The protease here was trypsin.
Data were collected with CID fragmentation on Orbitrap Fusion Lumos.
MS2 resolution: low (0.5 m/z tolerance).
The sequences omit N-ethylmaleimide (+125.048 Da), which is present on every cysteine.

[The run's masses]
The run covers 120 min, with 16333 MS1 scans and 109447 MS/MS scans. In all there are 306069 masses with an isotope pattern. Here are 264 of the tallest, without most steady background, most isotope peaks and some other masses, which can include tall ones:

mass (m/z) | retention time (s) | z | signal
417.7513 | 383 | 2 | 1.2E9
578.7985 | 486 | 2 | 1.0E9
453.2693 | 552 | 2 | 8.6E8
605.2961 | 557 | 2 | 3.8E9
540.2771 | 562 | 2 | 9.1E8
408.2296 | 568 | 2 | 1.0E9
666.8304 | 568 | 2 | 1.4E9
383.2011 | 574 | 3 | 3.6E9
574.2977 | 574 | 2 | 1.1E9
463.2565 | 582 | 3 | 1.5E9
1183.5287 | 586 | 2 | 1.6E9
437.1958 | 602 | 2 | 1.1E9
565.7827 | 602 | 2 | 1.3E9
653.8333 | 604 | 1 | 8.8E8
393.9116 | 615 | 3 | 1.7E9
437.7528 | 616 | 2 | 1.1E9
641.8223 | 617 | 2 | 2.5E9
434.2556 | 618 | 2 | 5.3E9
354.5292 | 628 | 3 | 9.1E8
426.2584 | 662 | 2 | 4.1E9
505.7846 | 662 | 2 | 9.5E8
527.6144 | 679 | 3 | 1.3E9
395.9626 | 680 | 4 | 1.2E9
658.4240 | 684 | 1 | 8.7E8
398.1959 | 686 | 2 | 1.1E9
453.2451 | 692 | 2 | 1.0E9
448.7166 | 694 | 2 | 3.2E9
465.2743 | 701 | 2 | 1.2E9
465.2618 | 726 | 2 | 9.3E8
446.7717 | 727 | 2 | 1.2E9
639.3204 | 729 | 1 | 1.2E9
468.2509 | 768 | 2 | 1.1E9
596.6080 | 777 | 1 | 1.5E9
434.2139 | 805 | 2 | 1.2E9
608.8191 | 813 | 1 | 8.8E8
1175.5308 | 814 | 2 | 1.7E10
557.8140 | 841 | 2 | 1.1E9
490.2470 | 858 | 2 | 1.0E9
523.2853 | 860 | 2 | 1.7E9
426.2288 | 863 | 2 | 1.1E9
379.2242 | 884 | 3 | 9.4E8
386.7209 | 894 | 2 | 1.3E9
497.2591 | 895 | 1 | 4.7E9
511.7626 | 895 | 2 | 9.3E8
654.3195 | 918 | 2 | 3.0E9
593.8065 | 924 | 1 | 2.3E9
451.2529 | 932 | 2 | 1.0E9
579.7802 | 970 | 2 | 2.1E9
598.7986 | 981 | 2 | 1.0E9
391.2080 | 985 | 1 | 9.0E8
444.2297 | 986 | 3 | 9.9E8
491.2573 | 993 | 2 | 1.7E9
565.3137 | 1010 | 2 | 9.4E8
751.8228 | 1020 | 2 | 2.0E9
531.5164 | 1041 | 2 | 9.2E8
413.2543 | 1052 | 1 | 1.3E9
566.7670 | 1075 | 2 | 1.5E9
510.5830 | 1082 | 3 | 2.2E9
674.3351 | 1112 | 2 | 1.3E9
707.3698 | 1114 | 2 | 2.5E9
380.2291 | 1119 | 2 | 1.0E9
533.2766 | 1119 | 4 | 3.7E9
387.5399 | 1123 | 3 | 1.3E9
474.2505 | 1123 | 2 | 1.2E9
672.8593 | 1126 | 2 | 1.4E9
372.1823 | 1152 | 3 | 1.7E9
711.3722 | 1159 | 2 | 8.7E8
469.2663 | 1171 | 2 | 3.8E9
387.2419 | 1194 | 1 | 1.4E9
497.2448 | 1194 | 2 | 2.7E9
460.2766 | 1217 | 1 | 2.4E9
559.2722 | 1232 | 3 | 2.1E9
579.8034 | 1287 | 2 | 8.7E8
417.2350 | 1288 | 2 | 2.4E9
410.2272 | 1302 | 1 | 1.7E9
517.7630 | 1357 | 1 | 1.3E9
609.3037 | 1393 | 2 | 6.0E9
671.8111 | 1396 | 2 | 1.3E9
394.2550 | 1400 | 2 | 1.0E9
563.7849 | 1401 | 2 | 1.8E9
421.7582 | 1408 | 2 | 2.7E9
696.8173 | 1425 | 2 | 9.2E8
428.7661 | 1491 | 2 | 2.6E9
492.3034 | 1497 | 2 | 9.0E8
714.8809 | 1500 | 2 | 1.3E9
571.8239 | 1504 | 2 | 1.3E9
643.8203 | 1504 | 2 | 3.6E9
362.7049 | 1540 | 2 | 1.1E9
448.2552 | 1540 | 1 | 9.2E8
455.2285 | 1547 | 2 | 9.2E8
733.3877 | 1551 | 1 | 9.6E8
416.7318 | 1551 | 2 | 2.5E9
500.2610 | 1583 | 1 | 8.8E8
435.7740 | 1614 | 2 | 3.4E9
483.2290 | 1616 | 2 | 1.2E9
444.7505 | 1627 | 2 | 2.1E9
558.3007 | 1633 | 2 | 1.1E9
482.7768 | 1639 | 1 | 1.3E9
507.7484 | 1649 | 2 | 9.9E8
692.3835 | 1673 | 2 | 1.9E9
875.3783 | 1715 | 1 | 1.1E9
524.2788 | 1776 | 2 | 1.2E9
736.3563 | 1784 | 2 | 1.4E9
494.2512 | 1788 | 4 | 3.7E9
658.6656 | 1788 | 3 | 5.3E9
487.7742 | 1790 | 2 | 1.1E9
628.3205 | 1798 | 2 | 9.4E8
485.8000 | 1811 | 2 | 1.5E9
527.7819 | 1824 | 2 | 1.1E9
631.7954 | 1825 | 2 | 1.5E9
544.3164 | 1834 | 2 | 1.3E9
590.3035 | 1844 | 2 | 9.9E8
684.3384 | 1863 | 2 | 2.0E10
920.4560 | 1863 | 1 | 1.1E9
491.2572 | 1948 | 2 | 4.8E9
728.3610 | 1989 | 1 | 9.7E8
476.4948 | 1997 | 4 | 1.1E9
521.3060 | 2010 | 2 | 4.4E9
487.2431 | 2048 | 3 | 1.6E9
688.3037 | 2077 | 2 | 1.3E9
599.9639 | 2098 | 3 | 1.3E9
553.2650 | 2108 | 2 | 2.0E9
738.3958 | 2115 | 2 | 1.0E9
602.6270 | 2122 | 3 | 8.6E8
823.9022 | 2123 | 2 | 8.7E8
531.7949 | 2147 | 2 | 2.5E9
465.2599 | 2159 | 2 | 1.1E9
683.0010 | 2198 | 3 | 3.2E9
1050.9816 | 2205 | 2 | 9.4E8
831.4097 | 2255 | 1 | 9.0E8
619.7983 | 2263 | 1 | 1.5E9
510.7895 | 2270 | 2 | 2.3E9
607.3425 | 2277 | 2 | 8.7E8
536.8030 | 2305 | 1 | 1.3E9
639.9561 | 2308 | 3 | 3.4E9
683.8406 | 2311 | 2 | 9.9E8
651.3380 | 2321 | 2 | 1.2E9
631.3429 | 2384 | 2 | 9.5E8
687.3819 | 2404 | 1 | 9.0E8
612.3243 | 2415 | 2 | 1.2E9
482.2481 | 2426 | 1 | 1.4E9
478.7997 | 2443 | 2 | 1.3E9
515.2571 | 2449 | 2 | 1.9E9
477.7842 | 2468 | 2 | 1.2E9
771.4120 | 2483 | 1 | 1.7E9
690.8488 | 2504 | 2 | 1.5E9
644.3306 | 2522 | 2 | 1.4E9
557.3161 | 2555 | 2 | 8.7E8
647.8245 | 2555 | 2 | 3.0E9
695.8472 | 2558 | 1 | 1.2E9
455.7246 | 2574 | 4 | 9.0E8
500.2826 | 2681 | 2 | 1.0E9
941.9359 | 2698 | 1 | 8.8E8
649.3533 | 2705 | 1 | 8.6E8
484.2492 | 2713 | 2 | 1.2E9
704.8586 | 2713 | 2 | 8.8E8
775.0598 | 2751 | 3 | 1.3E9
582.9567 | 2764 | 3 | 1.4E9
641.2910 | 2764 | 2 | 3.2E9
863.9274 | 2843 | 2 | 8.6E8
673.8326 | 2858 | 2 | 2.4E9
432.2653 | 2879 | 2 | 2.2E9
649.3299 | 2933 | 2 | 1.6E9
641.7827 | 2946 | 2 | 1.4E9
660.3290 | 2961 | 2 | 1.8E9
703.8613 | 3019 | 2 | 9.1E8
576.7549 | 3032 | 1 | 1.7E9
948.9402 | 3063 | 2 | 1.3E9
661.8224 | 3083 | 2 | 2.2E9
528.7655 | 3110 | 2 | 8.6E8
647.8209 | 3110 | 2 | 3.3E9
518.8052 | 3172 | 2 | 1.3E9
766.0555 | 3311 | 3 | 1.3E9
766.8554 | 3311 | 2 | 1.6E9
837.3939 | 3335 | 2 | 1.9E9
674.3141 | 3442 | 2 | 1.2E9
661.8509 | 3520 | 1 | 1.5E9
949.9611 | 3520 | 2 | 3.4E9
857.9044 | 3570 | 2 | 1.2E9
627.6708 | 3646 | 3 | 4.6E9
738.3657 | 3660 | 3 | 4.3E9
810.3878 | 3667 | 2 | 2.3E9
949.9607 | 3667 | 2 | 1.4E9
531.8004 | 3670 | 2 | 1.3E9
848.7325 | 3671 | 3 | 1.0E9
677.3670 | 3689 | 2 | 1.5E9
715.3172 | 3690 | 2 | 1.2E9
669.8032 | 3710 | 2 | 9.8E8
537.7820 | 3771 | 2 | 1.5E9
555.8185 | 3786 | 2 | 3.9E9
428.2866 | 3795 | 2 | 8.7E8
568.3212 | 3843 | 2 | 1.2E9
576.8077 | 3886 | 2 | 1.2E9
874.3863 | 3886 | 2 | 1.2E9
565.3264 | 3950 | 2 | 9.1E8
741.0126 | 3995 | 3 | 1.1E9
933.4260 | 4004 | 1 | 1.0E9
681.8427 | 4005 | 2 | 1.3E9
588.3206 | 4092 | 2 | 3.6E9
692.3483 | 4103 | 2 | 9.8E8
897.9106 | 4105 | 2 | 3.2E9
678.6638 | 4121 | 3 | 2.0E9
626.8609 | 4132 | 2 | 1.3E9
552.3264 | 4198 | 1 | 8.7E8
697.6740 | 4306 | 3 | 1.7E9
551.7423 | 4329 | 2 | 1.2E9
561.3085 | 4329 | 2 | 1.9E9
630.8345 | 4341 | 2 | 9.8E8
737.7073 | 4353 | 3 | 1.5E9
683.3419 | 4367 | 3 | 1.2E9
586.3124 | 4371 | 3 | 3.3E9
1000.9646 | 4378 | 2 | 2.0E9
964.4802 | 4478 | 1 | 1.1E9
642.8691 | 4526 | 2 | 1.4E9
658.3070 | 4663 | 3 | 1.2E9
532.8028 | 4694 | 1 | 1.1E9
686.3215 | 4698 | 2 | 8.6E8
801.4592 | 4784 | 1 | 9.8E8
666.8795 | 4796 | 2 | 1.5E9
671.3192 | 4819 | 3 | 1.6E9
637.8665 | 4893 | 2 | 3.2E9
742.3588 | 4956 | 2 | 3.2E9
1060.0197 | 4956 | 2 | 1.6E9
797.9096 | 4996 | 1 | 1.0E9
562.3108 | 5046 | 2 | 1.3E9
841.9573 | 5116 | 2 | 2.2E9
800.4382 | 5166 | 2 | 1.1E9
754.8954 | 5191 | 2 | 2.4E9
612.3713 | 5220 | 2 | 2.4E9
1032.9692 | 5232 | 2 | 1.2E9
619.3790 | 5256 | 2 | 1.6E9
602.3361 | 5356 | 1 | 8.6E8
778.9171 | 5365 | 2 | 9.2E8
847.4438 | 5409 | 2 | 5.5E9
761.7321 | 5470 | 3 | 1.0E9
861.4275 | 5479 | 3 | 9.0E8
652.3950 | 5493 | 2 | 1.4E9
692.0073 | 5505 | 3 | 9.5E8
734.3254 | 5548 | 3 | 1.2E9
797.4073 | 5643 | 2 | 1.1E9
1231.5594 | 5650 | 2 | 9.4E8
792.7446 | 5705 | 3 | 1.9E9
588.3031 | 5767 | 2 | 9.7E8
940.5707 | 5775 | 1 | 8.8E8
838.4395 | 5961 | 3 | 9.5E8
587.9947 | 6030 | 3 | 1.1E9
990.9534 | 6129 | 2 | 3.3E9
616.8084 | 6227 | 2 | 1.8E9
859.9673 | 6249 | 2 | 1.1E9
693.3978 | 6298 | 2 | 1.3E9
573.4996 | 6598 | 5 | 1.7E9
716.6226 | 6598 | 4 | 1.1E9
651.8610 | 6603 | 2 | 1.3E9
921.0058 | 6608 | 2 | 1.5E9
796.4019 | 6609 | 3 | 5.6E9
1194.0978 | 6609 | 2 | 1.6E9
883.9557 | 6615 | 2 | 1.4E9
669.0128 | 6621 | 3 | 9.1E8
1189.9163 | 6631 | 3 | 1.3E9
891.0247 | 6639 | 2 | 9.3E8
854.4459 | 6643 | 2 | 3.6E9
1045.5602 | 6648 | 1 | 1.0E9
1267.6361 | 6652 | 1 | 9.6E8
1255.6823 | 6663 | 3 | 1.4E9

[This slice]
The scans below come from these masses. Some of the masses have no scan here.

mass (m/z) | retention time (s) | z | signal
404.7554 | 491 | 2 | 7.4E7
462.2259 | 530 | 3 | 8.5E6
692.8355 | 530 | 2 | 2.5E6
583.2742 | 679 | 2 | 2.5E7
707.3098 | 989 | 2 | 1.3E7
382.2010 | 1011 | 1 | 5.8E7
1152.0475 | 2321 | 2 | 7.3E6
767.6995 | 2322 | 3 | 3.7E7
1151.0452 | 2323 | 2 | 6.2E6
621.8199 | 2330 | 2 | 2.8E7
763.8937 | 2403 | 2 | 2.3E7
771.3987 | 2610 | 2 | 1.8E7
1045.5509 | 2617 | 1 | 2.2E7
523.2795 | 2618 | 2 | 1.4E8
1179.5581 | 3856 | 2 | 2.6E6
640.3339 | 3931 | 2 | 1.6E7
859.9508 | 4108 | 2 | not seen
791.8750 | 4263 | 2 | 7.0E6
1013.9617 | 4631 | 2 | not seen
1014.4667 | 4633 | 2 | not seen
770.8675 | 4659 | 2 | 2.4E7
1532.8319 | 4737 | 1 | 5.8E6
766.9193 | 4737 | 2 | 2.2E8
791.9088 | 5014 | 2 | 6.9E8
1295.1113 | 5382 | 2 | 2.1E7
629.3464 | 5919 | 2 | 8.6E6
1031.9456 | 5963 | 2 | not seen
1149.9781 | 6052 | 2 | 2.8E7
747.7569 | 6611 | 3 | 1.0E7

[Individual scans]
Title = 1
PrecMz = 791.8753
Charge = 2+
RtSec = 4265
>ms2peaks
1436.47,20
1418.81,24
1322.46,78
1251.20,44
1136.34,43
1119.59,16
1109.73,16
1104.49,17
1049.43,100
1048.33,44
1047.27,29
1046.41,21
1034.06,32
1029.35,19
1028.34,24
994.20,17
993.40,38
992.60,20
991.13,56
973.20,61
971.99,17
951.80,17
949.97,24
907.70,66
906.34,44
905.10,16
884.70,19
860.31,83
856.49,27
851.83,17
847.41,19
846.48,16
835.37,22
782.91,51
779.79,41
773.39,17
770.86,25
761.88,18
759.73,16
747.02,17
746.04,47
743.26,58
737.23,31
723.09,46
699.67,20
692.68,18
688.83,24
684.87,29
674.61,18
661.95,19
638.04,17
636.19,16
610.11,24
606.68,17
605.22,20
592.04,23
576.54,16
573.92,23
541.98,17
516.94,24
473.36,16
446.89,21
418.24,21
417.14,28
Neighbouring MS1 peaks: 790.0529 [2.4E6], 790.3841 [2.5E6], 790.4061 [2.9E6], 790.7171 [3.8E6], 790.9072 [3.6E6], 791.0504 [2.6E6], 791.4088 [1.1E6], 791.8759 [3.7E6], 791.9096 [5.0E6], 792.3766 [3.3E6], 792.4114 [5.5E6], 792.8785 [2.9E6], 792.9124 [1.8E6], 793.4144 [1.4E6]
Top candidate: FLADYINGDTYYK, 0.99
Matched peaks:
446.89 b4
573.92 y4
592.04 b5-H2O
610.11 b5
723.09 b6
746.04 y6
747.02 y6 iso1
782.91 prec-H2O 2+
860.31 y7
973.20 y8
1136.34 y9
1251.20 y10
1322.46 y11
1436.47 b12

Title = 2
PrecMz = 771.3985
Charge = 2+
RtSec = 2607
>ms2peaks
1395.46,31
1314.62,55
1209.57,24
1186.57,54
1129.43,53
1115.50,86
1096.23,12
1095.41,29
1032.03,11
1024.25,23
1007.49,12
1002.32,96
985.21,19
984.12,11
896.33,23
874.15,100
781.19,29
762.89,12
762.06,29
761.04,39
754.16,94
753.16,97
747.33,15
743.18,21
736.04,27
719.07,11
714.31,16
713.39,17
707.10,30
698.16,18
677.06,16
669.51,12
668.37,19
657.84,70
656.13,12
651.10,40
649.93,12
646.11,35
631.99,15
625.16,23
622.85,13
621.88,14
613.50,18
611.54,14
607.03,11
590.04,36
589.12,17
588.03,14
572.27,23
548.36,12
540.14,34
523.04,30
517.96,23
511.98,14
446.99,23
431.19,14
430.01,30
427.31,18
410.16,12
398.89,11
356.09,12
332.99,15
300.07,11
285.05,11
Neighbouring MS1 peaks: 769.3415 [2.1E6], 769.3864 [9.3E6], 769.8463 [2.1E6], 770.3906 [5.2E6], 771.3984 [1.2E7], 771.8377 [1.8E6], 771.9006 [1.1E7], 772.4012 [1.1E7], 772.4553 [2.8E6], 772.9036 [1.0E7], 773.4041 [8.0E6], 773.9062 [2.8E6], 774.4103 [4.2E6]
Top candidate: NIGAALQIDQANADK, 0.99
Matched peaks:
285.05 b3
332.99 y3
356.09 b4
410.16 b5-NH3
427.31 b5
446.99 y4
517.96 y5
523.04 b6-NH3
540.14 b6
646.11 y6
657.84 y13 2+
668.37 b7
743.18 y7-H2O
761.04 y7
781.19 b8
874.15 y8
896.33 b9
985.21 y9-NH3
1002.32 y9
1007.49 b10-NH3
1024.25 b10
1095.41 b11
1096.23 b11 iso1
1115.50 y10
1186.57 y11
1209.57 b12
1314.62 y13
1395.46 b14

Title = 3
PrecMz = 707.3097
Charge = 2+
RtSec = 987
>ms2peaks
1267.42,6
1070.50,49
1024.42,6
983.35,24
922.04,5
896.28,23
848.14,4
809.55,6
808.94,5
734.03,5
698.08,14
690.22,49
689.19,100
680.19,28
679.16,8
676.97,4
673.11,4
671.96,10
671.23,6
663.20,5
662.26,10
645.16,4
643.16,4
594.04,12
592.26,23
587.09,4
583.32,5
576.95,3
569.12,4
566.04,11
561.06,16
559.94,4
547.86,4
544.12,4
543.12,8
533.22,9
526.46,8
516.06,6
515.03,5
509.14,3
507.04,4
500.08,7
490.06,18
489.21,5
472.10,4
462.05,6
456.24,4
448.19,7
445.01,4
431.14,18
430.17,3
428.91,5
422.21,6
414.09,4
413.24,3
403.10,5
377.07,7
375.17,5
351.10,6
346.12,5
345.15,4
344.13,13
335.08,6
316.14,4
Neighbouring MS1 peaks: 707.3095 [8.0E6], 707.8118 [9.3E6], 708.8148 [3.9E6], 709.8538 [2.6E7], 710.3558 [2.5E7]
Top candidate: DDISSSENGSAGFK, 0.99
Matched peaks:
316.14 a3
344.13 b3
351.10 y3
403.10 a4
413.24 b4-H2O
422.21 y4
431.14 b4
490.06 a5
500.08 b5-H2O
509.14 y5
566.04 y6
587.09 b6-H2O
592.26 y12 2+
662.26 y7-H2O
680.19 y7
698.08 prec-H2O 2+
848.14 b8
896.28 y9
983.35 y10
1070.50 y11
1267.42 b13

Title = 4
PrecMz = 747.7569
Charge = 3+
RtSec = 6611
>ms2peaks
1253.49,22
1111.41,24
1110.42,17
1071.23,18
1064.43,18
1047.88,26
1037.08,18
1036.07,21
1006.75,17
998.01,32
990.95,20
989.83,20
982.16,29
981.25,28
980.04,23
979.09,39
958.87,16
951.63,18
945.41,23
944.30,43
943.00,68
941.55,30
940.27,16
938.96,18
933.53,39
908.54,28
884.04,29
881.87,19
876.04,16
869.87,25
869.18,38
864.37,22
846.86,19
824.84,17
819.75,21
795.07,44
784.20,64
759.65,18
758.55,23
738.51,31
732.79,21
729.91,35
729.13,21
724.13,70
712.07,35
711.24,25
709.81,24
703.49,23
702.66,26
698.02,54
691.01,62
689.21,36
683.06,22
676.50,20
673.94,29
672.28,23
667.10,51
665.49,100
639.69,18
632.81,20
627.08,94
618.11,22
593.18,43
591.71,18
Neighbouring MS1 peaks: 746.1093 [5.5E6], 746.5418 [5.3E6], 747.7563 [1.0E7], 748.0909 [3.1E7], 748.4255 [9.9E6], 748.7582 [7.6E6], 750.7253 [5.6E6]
Top candidate: IGGEFGLPHGLAIAIAMPHVIK, 0.99
Matched peaks:
593.18 y5
667.10 b14 2+ or y13 2+
673.94 b7
691.01 y20 3+
724.13 y6
784.20 y15 2+
795.07 y7
824.84 b17 2+
869.18 y17 2+
943.00 y18 2+
979.09 y9
980.04 y9 iso1
1036.07 y20 2+
1047.88 b21 2+
1064.43 y21 2+

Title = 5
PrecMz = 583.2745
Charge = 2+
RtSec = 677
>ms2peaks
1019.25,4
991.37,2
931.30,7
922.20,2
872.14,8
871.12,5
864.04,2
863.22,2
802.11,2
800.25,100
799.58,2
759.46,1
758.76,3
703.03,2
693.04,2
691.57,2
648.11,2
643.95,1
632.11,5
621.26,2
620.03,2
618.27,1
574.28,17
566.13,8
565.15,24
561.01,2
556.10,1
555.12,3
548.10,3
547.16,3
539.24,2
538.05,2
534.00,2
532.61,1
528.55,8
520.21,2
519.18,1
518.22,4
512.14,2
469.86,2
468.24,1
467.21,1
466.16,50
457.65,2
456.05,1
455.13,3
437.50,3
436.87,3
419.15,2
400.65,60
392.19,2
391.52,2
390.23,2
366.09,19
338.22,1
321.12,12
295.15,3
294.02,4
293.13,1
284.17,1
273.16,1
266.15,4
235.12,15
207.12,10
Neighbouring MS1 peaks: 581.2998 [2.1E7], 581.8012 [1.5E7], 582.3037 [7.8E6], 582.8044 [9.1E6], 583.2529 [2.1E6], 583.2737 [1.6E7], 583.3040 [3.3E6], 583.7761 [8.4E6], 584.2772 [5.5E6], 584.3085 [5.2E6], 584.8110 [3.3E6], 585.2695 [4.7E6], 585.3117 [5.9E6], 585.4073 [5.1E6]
Top candidate: SFMPANQSQR, 0.99
Matched peaks:
207.12 a2
235.12 b2
366.09 b3
390.23 y3
400.65 y7 2+
466.16 y8 2+
518.22 y4
519.18 y4 iso1
534.00 b5
574.28 prec-H2O 2+
632.11 y5
648.11 b6
800.25 y7
931.30 y8

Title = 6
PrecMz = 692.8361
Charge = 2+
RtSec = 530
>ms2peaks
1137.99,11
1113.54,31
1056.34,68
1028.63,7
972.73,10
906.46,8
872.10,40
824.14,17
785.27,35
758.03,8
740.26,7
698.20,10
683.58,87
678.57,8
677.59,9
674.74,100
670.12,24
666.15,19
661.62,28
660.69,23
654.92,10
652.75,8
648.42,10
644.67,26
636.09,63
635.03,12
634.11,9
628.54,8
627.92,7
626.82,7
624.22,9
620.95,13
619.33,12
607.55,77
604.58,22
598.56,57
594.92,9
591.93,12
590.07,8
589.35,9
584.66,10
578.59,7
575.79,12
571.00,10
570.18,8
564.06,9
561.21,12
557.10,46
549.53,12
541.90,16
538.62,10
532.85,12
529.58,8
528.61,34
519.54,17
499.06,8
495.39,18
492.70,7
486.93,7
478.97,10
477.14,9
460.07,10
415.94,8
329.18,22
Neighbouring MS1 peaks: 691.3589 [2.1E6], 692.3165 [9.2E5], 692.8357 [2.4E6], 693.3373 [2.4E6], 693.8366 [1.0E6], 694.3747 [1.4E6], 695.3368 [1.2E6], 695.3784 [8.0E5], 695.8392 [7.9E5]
Top candidate: IGTGPSSSHTMGPR, 0.99
Matched peaks:
329.18 y3 or b4
460.07 y4
528.61 y10 2+ or b11 2+
557.10 y11 2+ or b12 2+
561.21 y5
607.55 y12 2+
636.09 y13 2+
683.58 prec-H2O 2+
698.20 y6
785.27 y7
824.14 b9
872.10 y8
1056.34 y10 or b11
1113.54 y11

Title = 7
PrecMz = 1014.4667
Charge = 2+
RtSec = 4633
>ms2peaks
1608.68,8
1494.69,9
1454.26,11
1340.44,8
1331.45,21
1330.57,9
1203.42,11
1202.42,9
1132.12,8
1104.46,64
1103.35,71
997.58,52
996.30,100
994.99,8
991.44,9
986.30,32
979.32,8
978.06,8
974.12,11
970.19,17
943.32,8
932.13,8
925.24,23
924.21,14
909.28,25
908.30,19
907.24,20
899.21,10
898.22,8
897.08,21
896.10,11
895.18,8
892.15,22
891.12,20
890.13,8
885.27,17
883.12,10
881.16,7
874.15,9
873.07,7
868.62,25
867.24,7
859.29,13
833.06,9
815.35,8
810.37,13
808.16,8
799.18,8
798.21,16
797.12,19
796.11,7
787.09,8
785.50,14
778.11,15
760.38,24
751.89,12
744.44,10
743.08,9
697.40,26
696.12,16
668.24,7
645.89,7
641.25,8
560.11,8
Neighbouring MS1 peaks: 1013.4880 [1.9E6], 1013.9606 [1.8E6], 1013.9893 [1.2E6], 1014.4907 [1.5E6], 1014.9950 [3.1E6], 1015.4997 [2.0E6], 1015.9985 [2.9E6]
Top candidate: YQQNYQVPFYESDAFK as its M+1 isotope, 0.75 / none of these, 0.25
Matched peaks:
696.12 y6
697.40 b5
797.12 a6
808.16 b6-NH3
859.29 y7
868.62 y14 2+
907.24 b7-NH3
924.21 b7
1103.35 y9
1202.42 y10
1330.57 y11
1331.45 b10

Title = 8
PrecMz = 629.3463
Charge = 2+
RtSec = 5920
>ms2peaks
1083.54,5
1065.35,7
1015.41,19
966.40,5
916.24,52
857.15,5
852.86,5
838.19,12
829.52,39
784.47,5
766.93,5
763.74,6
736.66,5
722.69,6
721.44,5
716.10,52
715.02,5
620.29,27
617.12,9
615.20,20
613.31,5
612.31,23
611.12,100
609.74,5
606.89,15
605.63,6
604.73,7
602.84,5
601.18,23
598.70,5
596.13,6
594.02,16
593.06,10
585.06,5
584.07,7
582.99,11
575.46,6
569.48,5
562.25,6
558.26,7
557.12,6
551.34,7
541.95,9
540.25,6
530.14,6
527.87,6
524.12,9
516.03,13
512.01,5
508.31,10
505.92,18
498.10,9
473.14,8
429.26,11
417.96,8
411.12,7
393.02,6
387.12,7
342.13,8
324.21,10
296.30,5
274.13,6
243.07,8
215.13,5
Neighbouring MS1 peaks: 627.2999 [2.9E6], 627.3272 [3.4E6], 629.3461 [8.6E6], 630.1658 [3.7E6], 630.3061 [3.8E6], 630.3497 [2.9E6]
Top candidate: ELVSLTCLVR, 0.99
Matched peaks:
215.13 a2
243.07 b2
274.13 y2
324.21 b3-H2O
342.13 b3
387.12 y3
411.12 b4-H2O
429.26 b4
508.31 y8 2+
524.12 b5-H2O
541.95 b5
615.20 y4
620.29 prec-H2O 2+
716.10 y5
829.52 y6
916.24 y7
966.40 b8-H2O
1015.41 y8
1065.35 b9-H2O
1083.54 b9

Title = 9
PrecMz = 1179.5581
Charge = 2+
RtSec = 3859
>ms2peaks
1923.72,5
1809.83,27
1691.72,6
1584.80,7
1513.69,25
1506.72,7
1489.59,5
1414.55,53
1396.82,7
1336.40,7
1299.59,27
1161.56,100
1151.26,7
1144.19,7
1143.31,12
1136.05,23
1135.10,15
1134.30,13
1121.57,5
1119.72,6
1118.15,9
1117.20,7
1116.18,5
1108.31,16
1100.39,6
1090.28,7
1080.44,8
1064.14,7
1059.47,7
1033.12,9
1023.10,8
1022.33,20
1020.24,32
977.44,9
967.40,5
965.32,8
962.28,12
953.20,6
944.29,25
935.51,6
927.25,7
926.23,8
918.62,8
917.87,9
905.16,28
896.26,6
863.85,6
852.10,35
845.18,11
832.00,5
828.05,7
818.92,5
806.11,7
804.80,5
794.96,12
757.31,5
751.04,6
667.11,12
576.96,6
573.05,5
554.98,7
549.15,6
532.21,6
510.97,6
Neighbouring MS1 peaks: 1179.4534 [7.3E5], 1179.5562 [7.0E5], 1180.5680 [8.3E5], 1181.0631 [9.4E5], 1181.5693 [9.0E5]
Top candidate: SALYNPQAVDYNGLGQQYNSR, 0.99
Matched peaks:
532.21 b5-NH3
549.15 b5
667.11 y5
794.96 y6
828.05 b8-NH3
845.18 b8
852.10 y7
905.16 y16 2+
926.23 b9-H2O
944.29 b9
962.28 y17 2+
965.32 y8
1022.33 y9
1059.47 b10
1100.39 y19 2+
1136.05 y20 2+
1299.59 y11
1336.40 b12
1414.55 y12
1489.59 b14-NH3
1506.72 b14
1513.69 y13
1691.72 b16
1809.83 y16
1923.72 y17

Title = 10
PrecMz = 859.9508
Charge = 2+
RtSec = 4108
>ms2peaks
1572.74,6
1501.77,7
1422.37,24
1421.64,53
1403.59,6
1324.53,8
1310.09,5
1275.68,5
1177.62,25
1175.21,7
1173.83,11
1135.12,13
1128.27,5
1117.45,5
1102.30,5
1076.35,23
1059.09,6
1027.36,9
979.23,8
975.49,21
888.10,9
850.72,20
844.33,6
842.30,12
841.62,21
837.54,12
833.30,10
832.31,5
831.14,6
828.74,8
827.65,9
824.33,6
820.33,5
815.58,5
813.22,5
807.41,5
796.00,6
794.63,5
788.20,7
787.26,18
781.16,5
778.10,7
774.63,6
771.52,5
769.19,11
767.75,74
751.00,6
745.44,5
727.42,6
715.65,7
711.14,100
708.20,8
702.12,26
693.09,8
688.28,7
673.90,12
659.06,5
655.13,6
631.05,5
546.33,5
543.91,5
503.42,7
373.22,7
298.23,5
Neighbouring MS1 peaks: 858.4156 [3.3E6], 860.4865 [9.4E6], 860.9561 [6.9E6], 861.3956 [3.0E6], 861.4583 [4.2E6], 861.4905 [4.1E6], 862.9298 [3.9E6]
Top candidate: SPLPFTTSTLQQEAAK, 0.99
Matched peaks:
298.23 b3
546.33 y5
711.14 y13 2+
767.75 y14 2+
769.19 y7-H2O
787.26 y7
788.20 y7 iso1
813.22 b8-H2O
831.14 b8
850.72 prec-H2O 2+
888.10 y8
975.49 y9
1027.36 b10-H2O
1076.35 y10
1177.62 y11
1324.53 y12
1403.59 y13-H2O
1421.64 y13
1501.77 b14
1572.74 b15

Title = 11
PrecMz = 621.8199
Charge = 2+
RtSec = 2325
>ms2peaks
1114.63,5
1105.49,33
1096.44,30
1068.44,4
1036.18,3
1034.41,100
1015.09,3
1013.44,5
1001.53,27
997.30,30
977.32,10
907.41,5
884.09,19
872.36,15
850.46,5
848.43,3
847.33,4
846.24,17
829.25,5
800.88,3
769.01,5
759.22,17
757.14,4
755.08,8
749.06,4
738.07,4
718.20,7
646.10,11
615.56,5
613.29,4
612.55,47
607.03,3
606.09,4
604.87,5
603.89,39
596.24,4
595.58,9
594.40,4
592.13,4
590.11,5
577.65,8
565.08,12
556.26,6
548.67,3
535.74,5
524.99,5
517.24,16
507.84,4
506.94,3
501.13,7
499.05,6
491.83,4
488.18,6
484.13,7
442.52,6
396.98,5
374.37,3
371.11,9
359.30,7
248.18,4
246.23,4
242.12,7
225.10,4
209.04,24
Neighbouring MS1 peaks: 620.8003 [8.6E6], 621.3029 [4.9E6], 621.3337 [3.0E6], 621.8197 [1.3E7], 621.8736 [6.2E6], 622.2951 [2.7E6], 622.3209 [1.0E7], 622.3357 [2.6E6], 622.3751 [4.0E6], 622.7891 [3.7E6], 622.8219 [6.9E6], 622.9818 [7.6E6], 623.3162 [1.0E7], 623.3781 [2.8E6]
Top candidate: HAGMQVMELVK, 0.99
Matched peaks:
209.04 b2
246.23 y2
359.30 y3
396.98 b4
488.18 y4
506.94 b5-H2O
524.99 b5
612.55 prec-H2O 2+
718.20 y6
738.07 b7-NH3
755.08 b7
829.25 y7-NH3
846.24 y7
847.33 y7 iso1
884.09 b8
977.32 y8
997.30 b9
1034.41 y9
1096.44 b10
1105.49 y10

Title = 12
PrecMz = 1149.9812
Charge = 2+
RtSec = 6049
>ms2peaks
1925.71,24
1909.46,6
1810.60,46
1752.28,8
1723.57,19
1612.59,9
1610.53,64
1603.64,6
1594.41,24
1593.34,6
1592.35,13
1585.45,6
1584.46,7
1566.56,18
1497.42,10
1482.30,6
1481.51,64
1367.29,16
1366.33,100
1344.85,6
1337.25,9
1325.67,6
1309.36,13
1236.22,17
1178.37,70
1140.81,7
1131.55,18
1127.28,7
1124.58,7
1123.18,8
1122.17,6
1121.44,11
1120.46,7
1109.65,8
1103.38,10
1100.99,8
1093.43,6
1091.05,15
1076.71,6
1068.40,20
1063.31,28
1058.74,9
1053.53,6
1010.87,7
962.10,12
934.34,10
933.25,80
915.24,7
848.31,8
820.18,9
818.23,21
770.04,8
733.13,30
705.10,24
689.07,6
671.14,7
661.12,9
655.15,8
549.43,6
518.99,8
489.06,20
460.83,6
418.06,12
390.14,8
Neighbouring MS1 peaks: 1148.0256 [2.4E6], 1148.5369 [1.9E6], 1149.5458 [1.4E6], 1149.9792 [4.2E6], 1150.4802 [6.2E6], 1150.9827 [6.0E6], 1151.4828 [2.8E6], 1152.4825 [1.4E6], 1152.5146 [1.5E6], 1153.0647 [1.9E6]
Top candidate: YPIDSIEDGM(+15.99)AENDWEGWR, 0.99
Matched peaks:
418.06 y3
489.06 b4
655.15 y10 2+
661.12 a6
671.14 b6-H2O
689.07 b6
733.13 y5
818.23 b7
848.31 y6
915.24 b8-H2O
933.25 b8
934.34 b8 iso1
962.10 y7
1010.87 y17-H2O 2+
1068.40 y18 2+
1091.05 y8
1140.81 prec-H2O 2+
1309.36 y10
1337.25 b12
1366.33 y11
1367.29 y11 iso1
1481.51 y12
1566.56 b14
1592.35 y13-H2O
1593.34 y13-H2O iso1
1610.53 y13
1723.57 y14
1810.60 y15
1925.71 y16

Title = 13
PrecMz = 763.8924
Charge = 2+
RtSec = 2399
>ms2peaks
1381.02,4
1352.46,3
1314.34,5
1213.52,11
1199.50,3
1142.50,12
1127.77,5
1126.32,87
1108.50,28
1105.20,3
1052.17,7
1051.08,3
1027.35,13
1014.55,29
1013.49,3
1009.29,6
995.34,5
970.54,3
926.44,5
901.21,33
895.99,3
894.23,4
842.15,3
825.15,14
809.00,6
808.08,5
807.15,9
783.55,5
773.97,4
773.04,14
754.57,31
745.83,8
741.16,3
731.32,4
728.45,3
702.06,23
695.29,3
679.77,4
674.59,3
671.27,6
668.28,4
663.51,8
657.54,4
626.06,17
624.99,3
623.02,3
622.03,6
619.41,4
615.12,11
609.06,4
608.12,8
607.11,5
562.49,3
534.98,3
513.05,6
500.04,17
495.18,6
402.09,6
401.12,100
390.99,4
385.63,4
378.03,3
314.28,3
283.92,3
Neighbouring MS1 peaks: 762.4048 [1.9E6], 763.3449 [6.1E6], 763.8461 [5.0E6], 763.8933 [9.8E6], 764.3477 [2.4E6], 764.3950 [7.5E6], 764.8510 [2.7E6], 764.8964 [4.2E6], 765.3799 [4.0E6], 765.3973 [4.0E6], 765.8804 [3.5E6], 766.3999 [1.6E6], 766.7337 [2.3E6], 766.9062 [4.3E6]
Top candidate: EAIAQIQASDVPER, 0.99
Matched peaks:
401.12 y3
402.09 y3 iso1
495.18 b5-H2O
500.04 y4
513.05 b5
607.11 y11 2+
608.12 b6-H2O
615.12 y5
626.06 b6
702.06 y6
754.57 prec-H2O 2+
773.04 y7
773.97 y7 iso1
807.15 b8-H2O
825.15 b8
894.23 b9-H2O
901.21 y8
1009.29 b10-H2O
1014.55 y9
1027.35 b10
1108.50 b11-H2O
1126.32 b11
1142.50 y10
1213.52 y11
1352.46 b13

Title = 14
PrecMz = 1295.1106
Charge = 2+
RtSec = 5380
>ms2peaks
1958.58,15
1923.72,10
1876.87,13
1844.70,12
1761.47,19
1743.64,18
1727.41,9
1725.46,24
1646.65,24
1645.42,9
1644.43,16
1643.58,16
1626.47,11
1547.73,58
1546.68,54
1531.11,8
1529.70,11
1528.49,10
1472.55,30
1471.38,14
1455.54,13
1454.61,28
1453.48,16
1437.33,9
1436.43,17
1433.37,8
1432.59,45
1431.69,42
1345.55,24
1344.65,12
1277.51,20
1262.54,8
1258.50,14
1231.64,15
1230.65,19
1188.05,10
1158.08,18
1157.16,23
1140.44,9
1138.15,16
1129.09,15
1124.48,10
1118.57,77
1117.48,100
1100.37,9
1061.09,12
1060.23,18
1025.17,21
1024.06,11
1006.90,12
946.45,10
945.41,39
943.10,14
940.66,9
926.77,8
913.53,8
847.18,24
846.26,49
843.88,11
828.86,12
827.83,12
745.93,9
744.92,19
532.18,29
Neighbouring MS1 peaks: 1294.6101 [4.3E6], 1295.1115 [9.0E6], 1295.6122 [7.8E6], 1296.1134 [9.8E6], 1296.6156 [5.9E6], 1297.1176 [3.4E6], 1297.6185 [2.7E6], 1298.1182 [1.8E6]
Top candidate: no reliable match

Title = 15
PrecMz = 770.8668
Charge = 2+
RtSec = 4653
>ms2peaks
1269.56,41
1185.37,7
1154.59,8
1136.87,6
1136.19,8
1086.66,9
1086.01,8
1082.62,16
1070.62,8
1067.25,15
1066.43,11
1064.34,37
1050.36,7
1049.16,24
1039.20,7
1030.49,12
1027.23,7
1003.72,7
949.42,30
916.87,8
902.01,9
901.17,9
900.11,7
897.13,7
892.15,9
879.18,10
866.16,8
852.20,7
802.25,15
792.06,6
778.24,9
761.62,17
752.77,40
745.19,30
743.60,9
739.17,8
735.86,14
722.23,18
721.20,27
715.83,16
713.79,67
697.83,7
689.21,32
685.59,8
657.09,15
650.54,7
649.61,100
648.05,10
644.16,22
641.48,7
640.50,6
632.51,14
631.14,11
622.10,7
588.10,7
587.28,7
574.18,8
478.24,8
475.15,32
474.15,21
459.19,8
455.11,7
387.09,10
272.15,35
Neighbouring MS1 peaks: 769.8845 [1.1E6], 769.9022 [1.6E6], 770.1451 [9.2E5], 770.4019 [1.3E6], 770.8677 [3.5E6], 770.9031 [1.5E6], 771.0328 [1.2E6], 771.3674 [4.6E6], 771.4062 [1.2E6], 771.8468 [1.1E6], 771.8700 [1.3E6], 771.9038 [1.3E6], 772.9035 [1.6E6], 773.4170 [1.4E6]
Top candidate: EFTVDGFTGISDPR, 0.99
Matched peaks:
272.15 y2
387.09 y3
459.19 b4-H2O
474.15 y4
475.15 y9 2+
574.18 b5-H2O
587.28 y5
631.14 b6-H2O
644.16 y6
745.19 y7
761.62 prec-H2O 2+
778.24 b7-H2O
879.18 b8-H2O
892.15 y8
897.13 b8
949.42 y9
1064.34 y10
1067.25 b10
1154.59 b11
1269.56 b12

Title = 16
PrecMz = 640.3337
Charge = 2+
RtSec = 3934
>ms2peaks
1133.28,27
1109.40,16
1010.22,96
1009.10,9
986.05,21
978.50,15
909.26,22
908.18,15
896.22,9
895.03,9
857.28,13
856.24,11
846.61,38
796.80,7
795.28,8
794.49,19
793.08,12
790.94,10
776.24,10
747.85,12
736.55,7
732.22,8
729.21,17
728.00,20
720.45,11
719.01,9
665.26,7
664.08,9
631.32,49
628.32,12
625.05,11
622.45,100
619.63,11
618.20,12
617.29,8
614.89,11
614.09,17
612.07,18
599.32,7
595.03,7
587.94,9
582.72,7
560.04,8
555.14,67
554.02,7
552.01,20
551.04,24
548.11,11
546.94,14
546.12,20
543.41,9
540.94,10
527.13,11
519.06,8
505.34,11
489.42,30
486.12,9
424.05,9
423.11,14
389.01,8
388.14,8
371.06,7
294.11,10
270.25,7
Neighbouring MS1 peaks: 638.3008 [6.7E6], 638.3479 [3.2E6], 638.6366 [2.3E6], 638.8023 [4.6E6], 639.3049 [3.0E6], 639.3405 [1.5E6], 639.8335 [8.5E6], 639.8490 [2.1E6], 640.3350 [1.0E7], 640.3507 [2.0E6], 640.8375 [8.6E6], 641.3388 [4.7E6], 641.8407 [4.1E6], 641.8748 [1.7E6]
Top candidate: GLVTDEIQEFK as its M+1 isotope, 0.85 / GLVTDEIQ(+0.98)EFK, 0.15
Matched peaks, assuming the first:
294.11 y2
371.06 b4
423.11 y3
486.12 b5
551.04 y4
555.14 y9 2+
664.08 y5
728.00 b7
793.08 y6
856.24 b8
908.18 y7
1009.10 y8

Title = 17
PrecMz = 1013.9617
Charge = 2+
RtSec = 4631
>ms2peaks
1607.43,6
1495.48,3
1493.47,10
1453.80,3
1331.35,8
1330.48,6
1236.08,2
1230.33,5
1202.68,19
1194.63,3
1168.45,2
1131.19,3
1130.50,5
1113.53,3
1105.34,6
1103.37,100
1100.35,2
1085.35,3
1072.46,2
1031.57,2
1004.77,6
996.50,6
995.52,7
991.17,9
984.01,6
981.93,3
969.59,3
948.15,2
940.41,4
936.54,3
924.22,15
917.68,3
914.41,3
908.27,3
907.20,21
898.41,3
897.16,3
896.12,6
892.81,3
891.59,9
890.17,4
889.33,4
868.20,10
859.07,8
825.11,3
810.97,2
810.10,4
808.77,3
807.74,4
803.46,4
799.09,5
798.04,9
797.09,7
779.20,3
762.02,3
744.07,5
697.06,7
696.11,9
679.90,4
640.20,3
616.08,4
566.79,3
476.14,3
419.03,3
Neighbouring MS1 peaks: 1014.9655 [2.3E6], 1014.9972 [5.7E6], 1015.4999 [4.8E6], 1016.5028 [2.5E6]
Top candidate: YQQNYQVPFYESDAFK, 0.99
Matched peaks:
696.11 y6
797.09 a6
825.11 b6
859.07 y7
868.20 y14 2+
896.12 a7
907.20 b7-NH3
908.27 b7-NH3 iso1
924.22 b7
1004.77 prec-H2O 2+
1085.35 y9-H2O
1103.37 y9
1168.45 b9
1202.68 y10
1330.48 y11
1331.35 b10
1493.47 y12
1607.43 y13

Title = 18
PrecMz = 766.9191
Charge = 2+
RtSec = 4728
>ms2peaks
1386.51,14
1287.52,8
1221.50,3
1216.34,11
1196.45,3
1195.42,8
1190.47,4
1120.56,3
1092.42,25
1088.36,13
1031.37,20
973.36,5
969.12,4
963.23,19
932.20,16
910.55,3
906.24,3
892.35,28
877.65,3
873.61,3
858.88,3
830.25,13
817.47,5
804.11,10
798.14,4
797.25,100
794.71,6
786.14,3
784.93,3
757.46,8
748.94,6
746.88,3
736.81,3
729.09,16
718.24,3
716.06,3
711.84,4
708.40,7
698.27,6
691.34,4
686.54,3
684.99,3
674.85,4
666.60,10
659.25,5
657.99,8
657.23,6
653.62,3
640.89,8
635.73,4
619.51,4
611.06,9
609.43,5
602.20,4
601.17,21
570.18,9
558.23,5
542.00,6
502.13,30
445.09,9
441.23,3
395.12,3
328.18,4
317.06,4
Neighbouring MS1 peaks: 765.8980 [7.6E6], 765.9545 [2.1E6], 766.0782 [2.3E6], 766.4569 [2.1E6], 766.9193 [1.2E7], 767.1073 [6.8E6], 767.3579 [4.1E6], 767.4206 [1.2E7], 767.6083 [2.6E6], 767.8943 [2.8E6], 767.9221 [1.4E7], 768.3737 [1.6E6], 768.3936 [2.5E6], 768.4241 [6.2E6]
Top candidate: VDILEAYQVGGAAVK, 0.99
Matched peaks:
317.06 y3
441.23 b4
445.09 y5
502.13 y6
570.18 b5
601.17 y7
602.20 y7 iso1
729.09 y8
786.14 b7-H2O
804.11 b7
892.35 y9
932.20 b8
963.23 y10
1031.37 b9
1088.36 b10
1092.42 y11
1216.34 b12
1287.52 b13
1386.51 b14

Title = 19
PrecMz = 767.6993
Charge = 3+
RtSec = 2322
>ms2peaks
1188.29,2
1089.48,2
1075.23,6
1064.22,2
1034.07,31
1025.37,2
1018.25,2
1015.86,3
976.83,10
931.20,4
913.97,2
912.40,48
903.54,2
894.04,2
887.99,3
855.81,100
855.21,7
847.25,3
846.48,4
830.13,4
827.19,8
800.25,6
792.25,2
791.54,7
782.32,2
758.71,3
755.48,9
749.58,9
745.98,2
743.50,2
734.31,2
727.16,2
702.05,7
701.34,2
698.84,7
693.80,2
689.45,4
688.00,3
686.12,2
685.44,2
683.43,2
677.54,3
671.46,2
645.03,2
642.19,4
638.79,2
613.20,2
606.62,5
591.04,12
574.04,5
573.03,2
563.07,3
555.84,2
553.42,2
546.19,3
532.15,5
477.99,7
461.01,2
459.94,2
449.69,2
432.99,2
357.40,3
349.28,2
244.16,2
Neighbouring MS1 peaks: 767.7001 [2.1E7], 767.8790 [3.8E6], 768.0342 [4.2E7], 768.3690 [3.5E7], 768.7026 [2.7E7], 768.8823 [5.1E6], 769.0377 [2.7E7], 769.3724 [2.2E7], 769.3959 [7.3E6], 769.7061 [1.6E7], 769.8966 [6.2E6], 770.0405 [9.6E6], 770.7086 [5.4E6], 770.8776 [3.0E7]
Top candidate: YANEIGADAIAHGSTGAGNDQIR, 0.99
Matched peaks:
477.99 b4
563.07 a5
573.03 b5-H2O
574.04 b5-NH3
591.04 b5
606.62 y12 2+
698.84 y14 2+
727.16 b15-H2O 2+
755.48 b16-H2O 2+
800.25 b17 2+
827.19 y17 2+
830.13 y8
855.81 y18 2+
912.40 y19 2+
931.20 y9
976.83 y20 2+
1034.07 y21 2+
1075.23 y11

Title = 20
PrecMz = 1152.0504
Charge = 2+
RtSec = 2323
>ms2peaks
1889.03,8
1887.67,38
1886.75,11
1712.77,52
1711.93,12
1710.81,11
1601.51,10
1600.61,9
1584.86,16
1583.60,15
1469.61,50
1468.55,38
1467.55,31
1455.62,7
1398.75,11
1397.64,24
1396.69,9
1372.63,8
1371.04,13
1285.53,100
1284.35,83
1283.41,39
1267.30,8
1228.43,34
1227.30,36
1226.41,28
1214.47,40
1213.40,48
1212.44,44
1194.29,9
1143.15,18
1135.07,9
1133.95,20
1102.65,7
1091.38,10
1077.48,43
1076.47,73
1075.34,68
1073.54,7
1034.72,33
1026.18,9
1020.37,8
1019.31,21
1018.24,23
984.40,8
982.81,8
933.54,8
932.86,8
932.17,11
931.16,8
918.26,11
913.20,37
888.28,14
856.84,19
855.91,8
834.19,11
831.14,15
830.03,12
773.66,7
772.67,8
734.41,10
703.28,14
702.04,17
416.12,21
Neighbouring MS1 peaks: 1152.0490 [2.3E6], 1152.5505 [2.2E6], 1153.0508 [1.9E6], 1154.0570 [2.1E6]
Top candidate: YANEIGADAIAHGSTGAGN(+0.98)DQIR as its M+1 isotope, 0.85 / YANEIGADAIAHGSTGAGNDQ(+0.98)IR as its M+1 isotope, 0.05
Matched peaks, assuming the first:
416.12 y3
702.04 b7-NH3
831.14 y8
834.19 b8
888.28 b9-NH3
913.20 y19 2+
932.17 y9
1018.24 b10
1019.31 y10
1020.37 y10 iso1
1034.72 y21 2+
1076.47 y11
1077.48 y11 iso1
1213.40 y12
1214.47 y12 iso1
1226.41 b12
1283.41 b13
1284.35 y13
1397.64 y14
1398.75 y14 iso1
1468.55 y15
1583.60 y16
1886.75 b20

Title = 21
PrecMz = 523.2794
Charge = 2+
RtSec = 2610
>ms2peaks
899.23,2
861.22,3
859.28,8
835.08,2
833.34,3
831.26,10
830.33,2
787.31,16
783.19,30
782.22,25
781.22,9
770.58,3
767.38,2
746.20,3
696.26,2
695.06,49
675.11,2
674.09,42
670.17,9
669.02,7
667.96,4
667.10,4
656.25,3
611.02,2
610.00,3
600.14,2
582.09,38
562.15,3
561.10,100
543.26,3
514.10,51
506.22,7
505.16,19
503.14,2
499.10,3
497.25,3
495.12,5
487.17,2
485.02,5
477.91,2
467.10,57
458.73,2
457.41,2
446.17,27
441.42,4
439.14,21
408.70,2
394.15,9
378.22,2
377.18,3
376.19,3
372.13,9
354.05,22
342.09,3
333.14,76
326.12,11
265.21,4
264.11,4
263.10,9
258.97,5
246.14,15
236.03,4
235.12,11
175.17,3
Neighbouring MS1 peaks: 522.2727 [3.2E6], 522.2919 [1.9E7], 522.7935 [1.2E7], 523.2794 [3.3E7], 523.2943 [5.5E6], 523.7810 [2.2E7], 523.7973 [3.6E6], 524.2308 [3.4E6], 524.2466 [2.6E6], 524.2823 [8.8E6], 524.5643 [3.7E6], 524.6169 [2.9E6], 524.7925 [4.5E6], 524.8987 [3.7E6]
Top candidate: EEIIDLSAR, 0.99
Matched peaks:
175.17 y1
246.14 y2
258.97 b2
333.14 y3
354.05 b3-H2O
372.13 b3
394.15 y7 2+
446.17 y4
467.10 b4-H2O
514.10 prec-H2O 2+
543.26 y5-H2O
561.10 y5
562.15 y5 iso1
582.09 b5-H2O
600.14 b5
656.25 y6-H2O
674.09 y6
675.11 y6 iso1
782.22 b7-H2O
787.31 y7

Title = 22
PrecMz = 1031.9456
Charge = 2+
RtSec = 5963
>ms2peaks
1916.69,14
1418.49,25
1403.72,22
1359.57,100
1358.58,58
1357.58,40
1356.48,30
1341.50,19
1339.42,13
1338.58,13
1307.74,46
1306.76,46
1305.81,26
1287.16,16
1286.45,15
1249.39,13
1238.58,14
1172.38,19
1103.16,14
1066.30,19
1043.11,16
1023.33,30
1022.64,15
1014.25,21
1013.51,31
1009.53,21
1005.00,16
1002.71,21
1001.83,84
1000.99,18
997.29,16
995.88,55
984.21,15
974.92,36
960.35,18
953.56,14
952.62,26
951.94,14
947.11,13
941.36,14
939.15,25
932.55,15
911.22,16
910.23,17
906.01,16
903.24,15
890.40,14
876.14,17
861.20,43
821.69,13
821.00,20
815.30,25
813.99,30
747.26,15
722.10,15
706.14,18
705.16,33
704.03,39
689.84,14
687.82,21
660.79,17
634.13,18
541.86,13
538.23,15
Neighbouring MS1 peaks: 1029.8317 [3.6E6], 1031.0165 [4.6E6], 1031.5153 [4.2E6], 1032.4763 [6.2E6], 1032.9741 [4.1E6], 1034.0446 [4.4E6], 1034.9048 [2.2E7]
Top candidate: ELDESAMDEDIYLDEFK as its M+1 isotope, 0.35 / none of these, 0.65
Matched peaks:
538.23 y4
1022.64 prec-H2O 2+
1023.33 prec-NH3 2+
1286.45 y10

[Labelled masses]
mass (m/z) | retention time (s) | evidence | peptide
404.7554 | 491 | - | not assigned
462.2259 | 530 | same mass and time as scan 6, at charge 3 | IGTGPSSSHTMGPR
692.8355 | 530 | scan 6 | IGTGPSSSHTMGPR
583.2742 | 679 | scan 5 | SFMPANQSQR
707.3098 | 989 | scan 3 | DDISSSENGSAGFK
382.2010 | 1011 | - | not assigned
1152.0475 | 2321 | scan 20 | YANEIGADAIAHGSTGAGN(+0.98)DQIR as its M+1 isotope
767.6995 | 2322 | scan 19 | YANEIGADAIAHGSTGAGNDQIR
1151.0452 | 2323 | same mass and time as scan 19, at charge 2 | YANEIGADAIAHGSTGAGNDQIR
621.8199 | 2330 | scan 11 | HAGMQVMELVK
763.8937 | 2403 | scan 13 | EAIAQIQASDVPER
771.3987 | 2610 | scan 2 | NIGAALQIDQANADK
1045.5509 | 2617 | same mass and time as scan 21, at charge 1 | EEIIDLSAR
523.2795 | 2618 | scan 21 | EEIIDLSAR
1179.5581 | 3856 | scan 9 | SALYNPQAVDYNGLGQQYNSR
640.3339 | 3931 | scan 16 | GLVTDEIQEFK as its M+1 isotope
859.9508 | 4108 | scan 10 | SPLPFTTSTLQQEAAK
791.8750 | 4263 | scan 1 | FLADYINGDTYYK
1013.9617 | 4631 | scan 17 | YQQNYQVPFYESDAFK
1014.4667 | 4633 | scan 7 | YQQNYQVPFYESDAFK as its M+1 isotope (uncertain)
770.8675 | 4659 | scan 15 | EFTVDGFTGISDPR
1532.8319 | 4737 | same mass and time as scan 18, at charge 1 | VDILEAYQVGGAAVK
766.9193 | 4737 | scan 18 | VDILEAYQVGGAAVK
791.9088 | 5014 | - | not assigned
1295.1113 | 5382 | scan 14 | not assigned
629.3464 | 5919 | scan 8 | ELVSLTCLVR
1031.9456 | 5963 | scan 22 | ELDESAMDEDIYLDEFK as its M+1 isotope (only a guess)
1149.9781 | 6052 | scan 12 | YPIDSIEDGM(+15.99)AENDWEGWR
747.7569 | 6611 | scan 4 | IGGEFGLPHGLAIAIAMPHVIK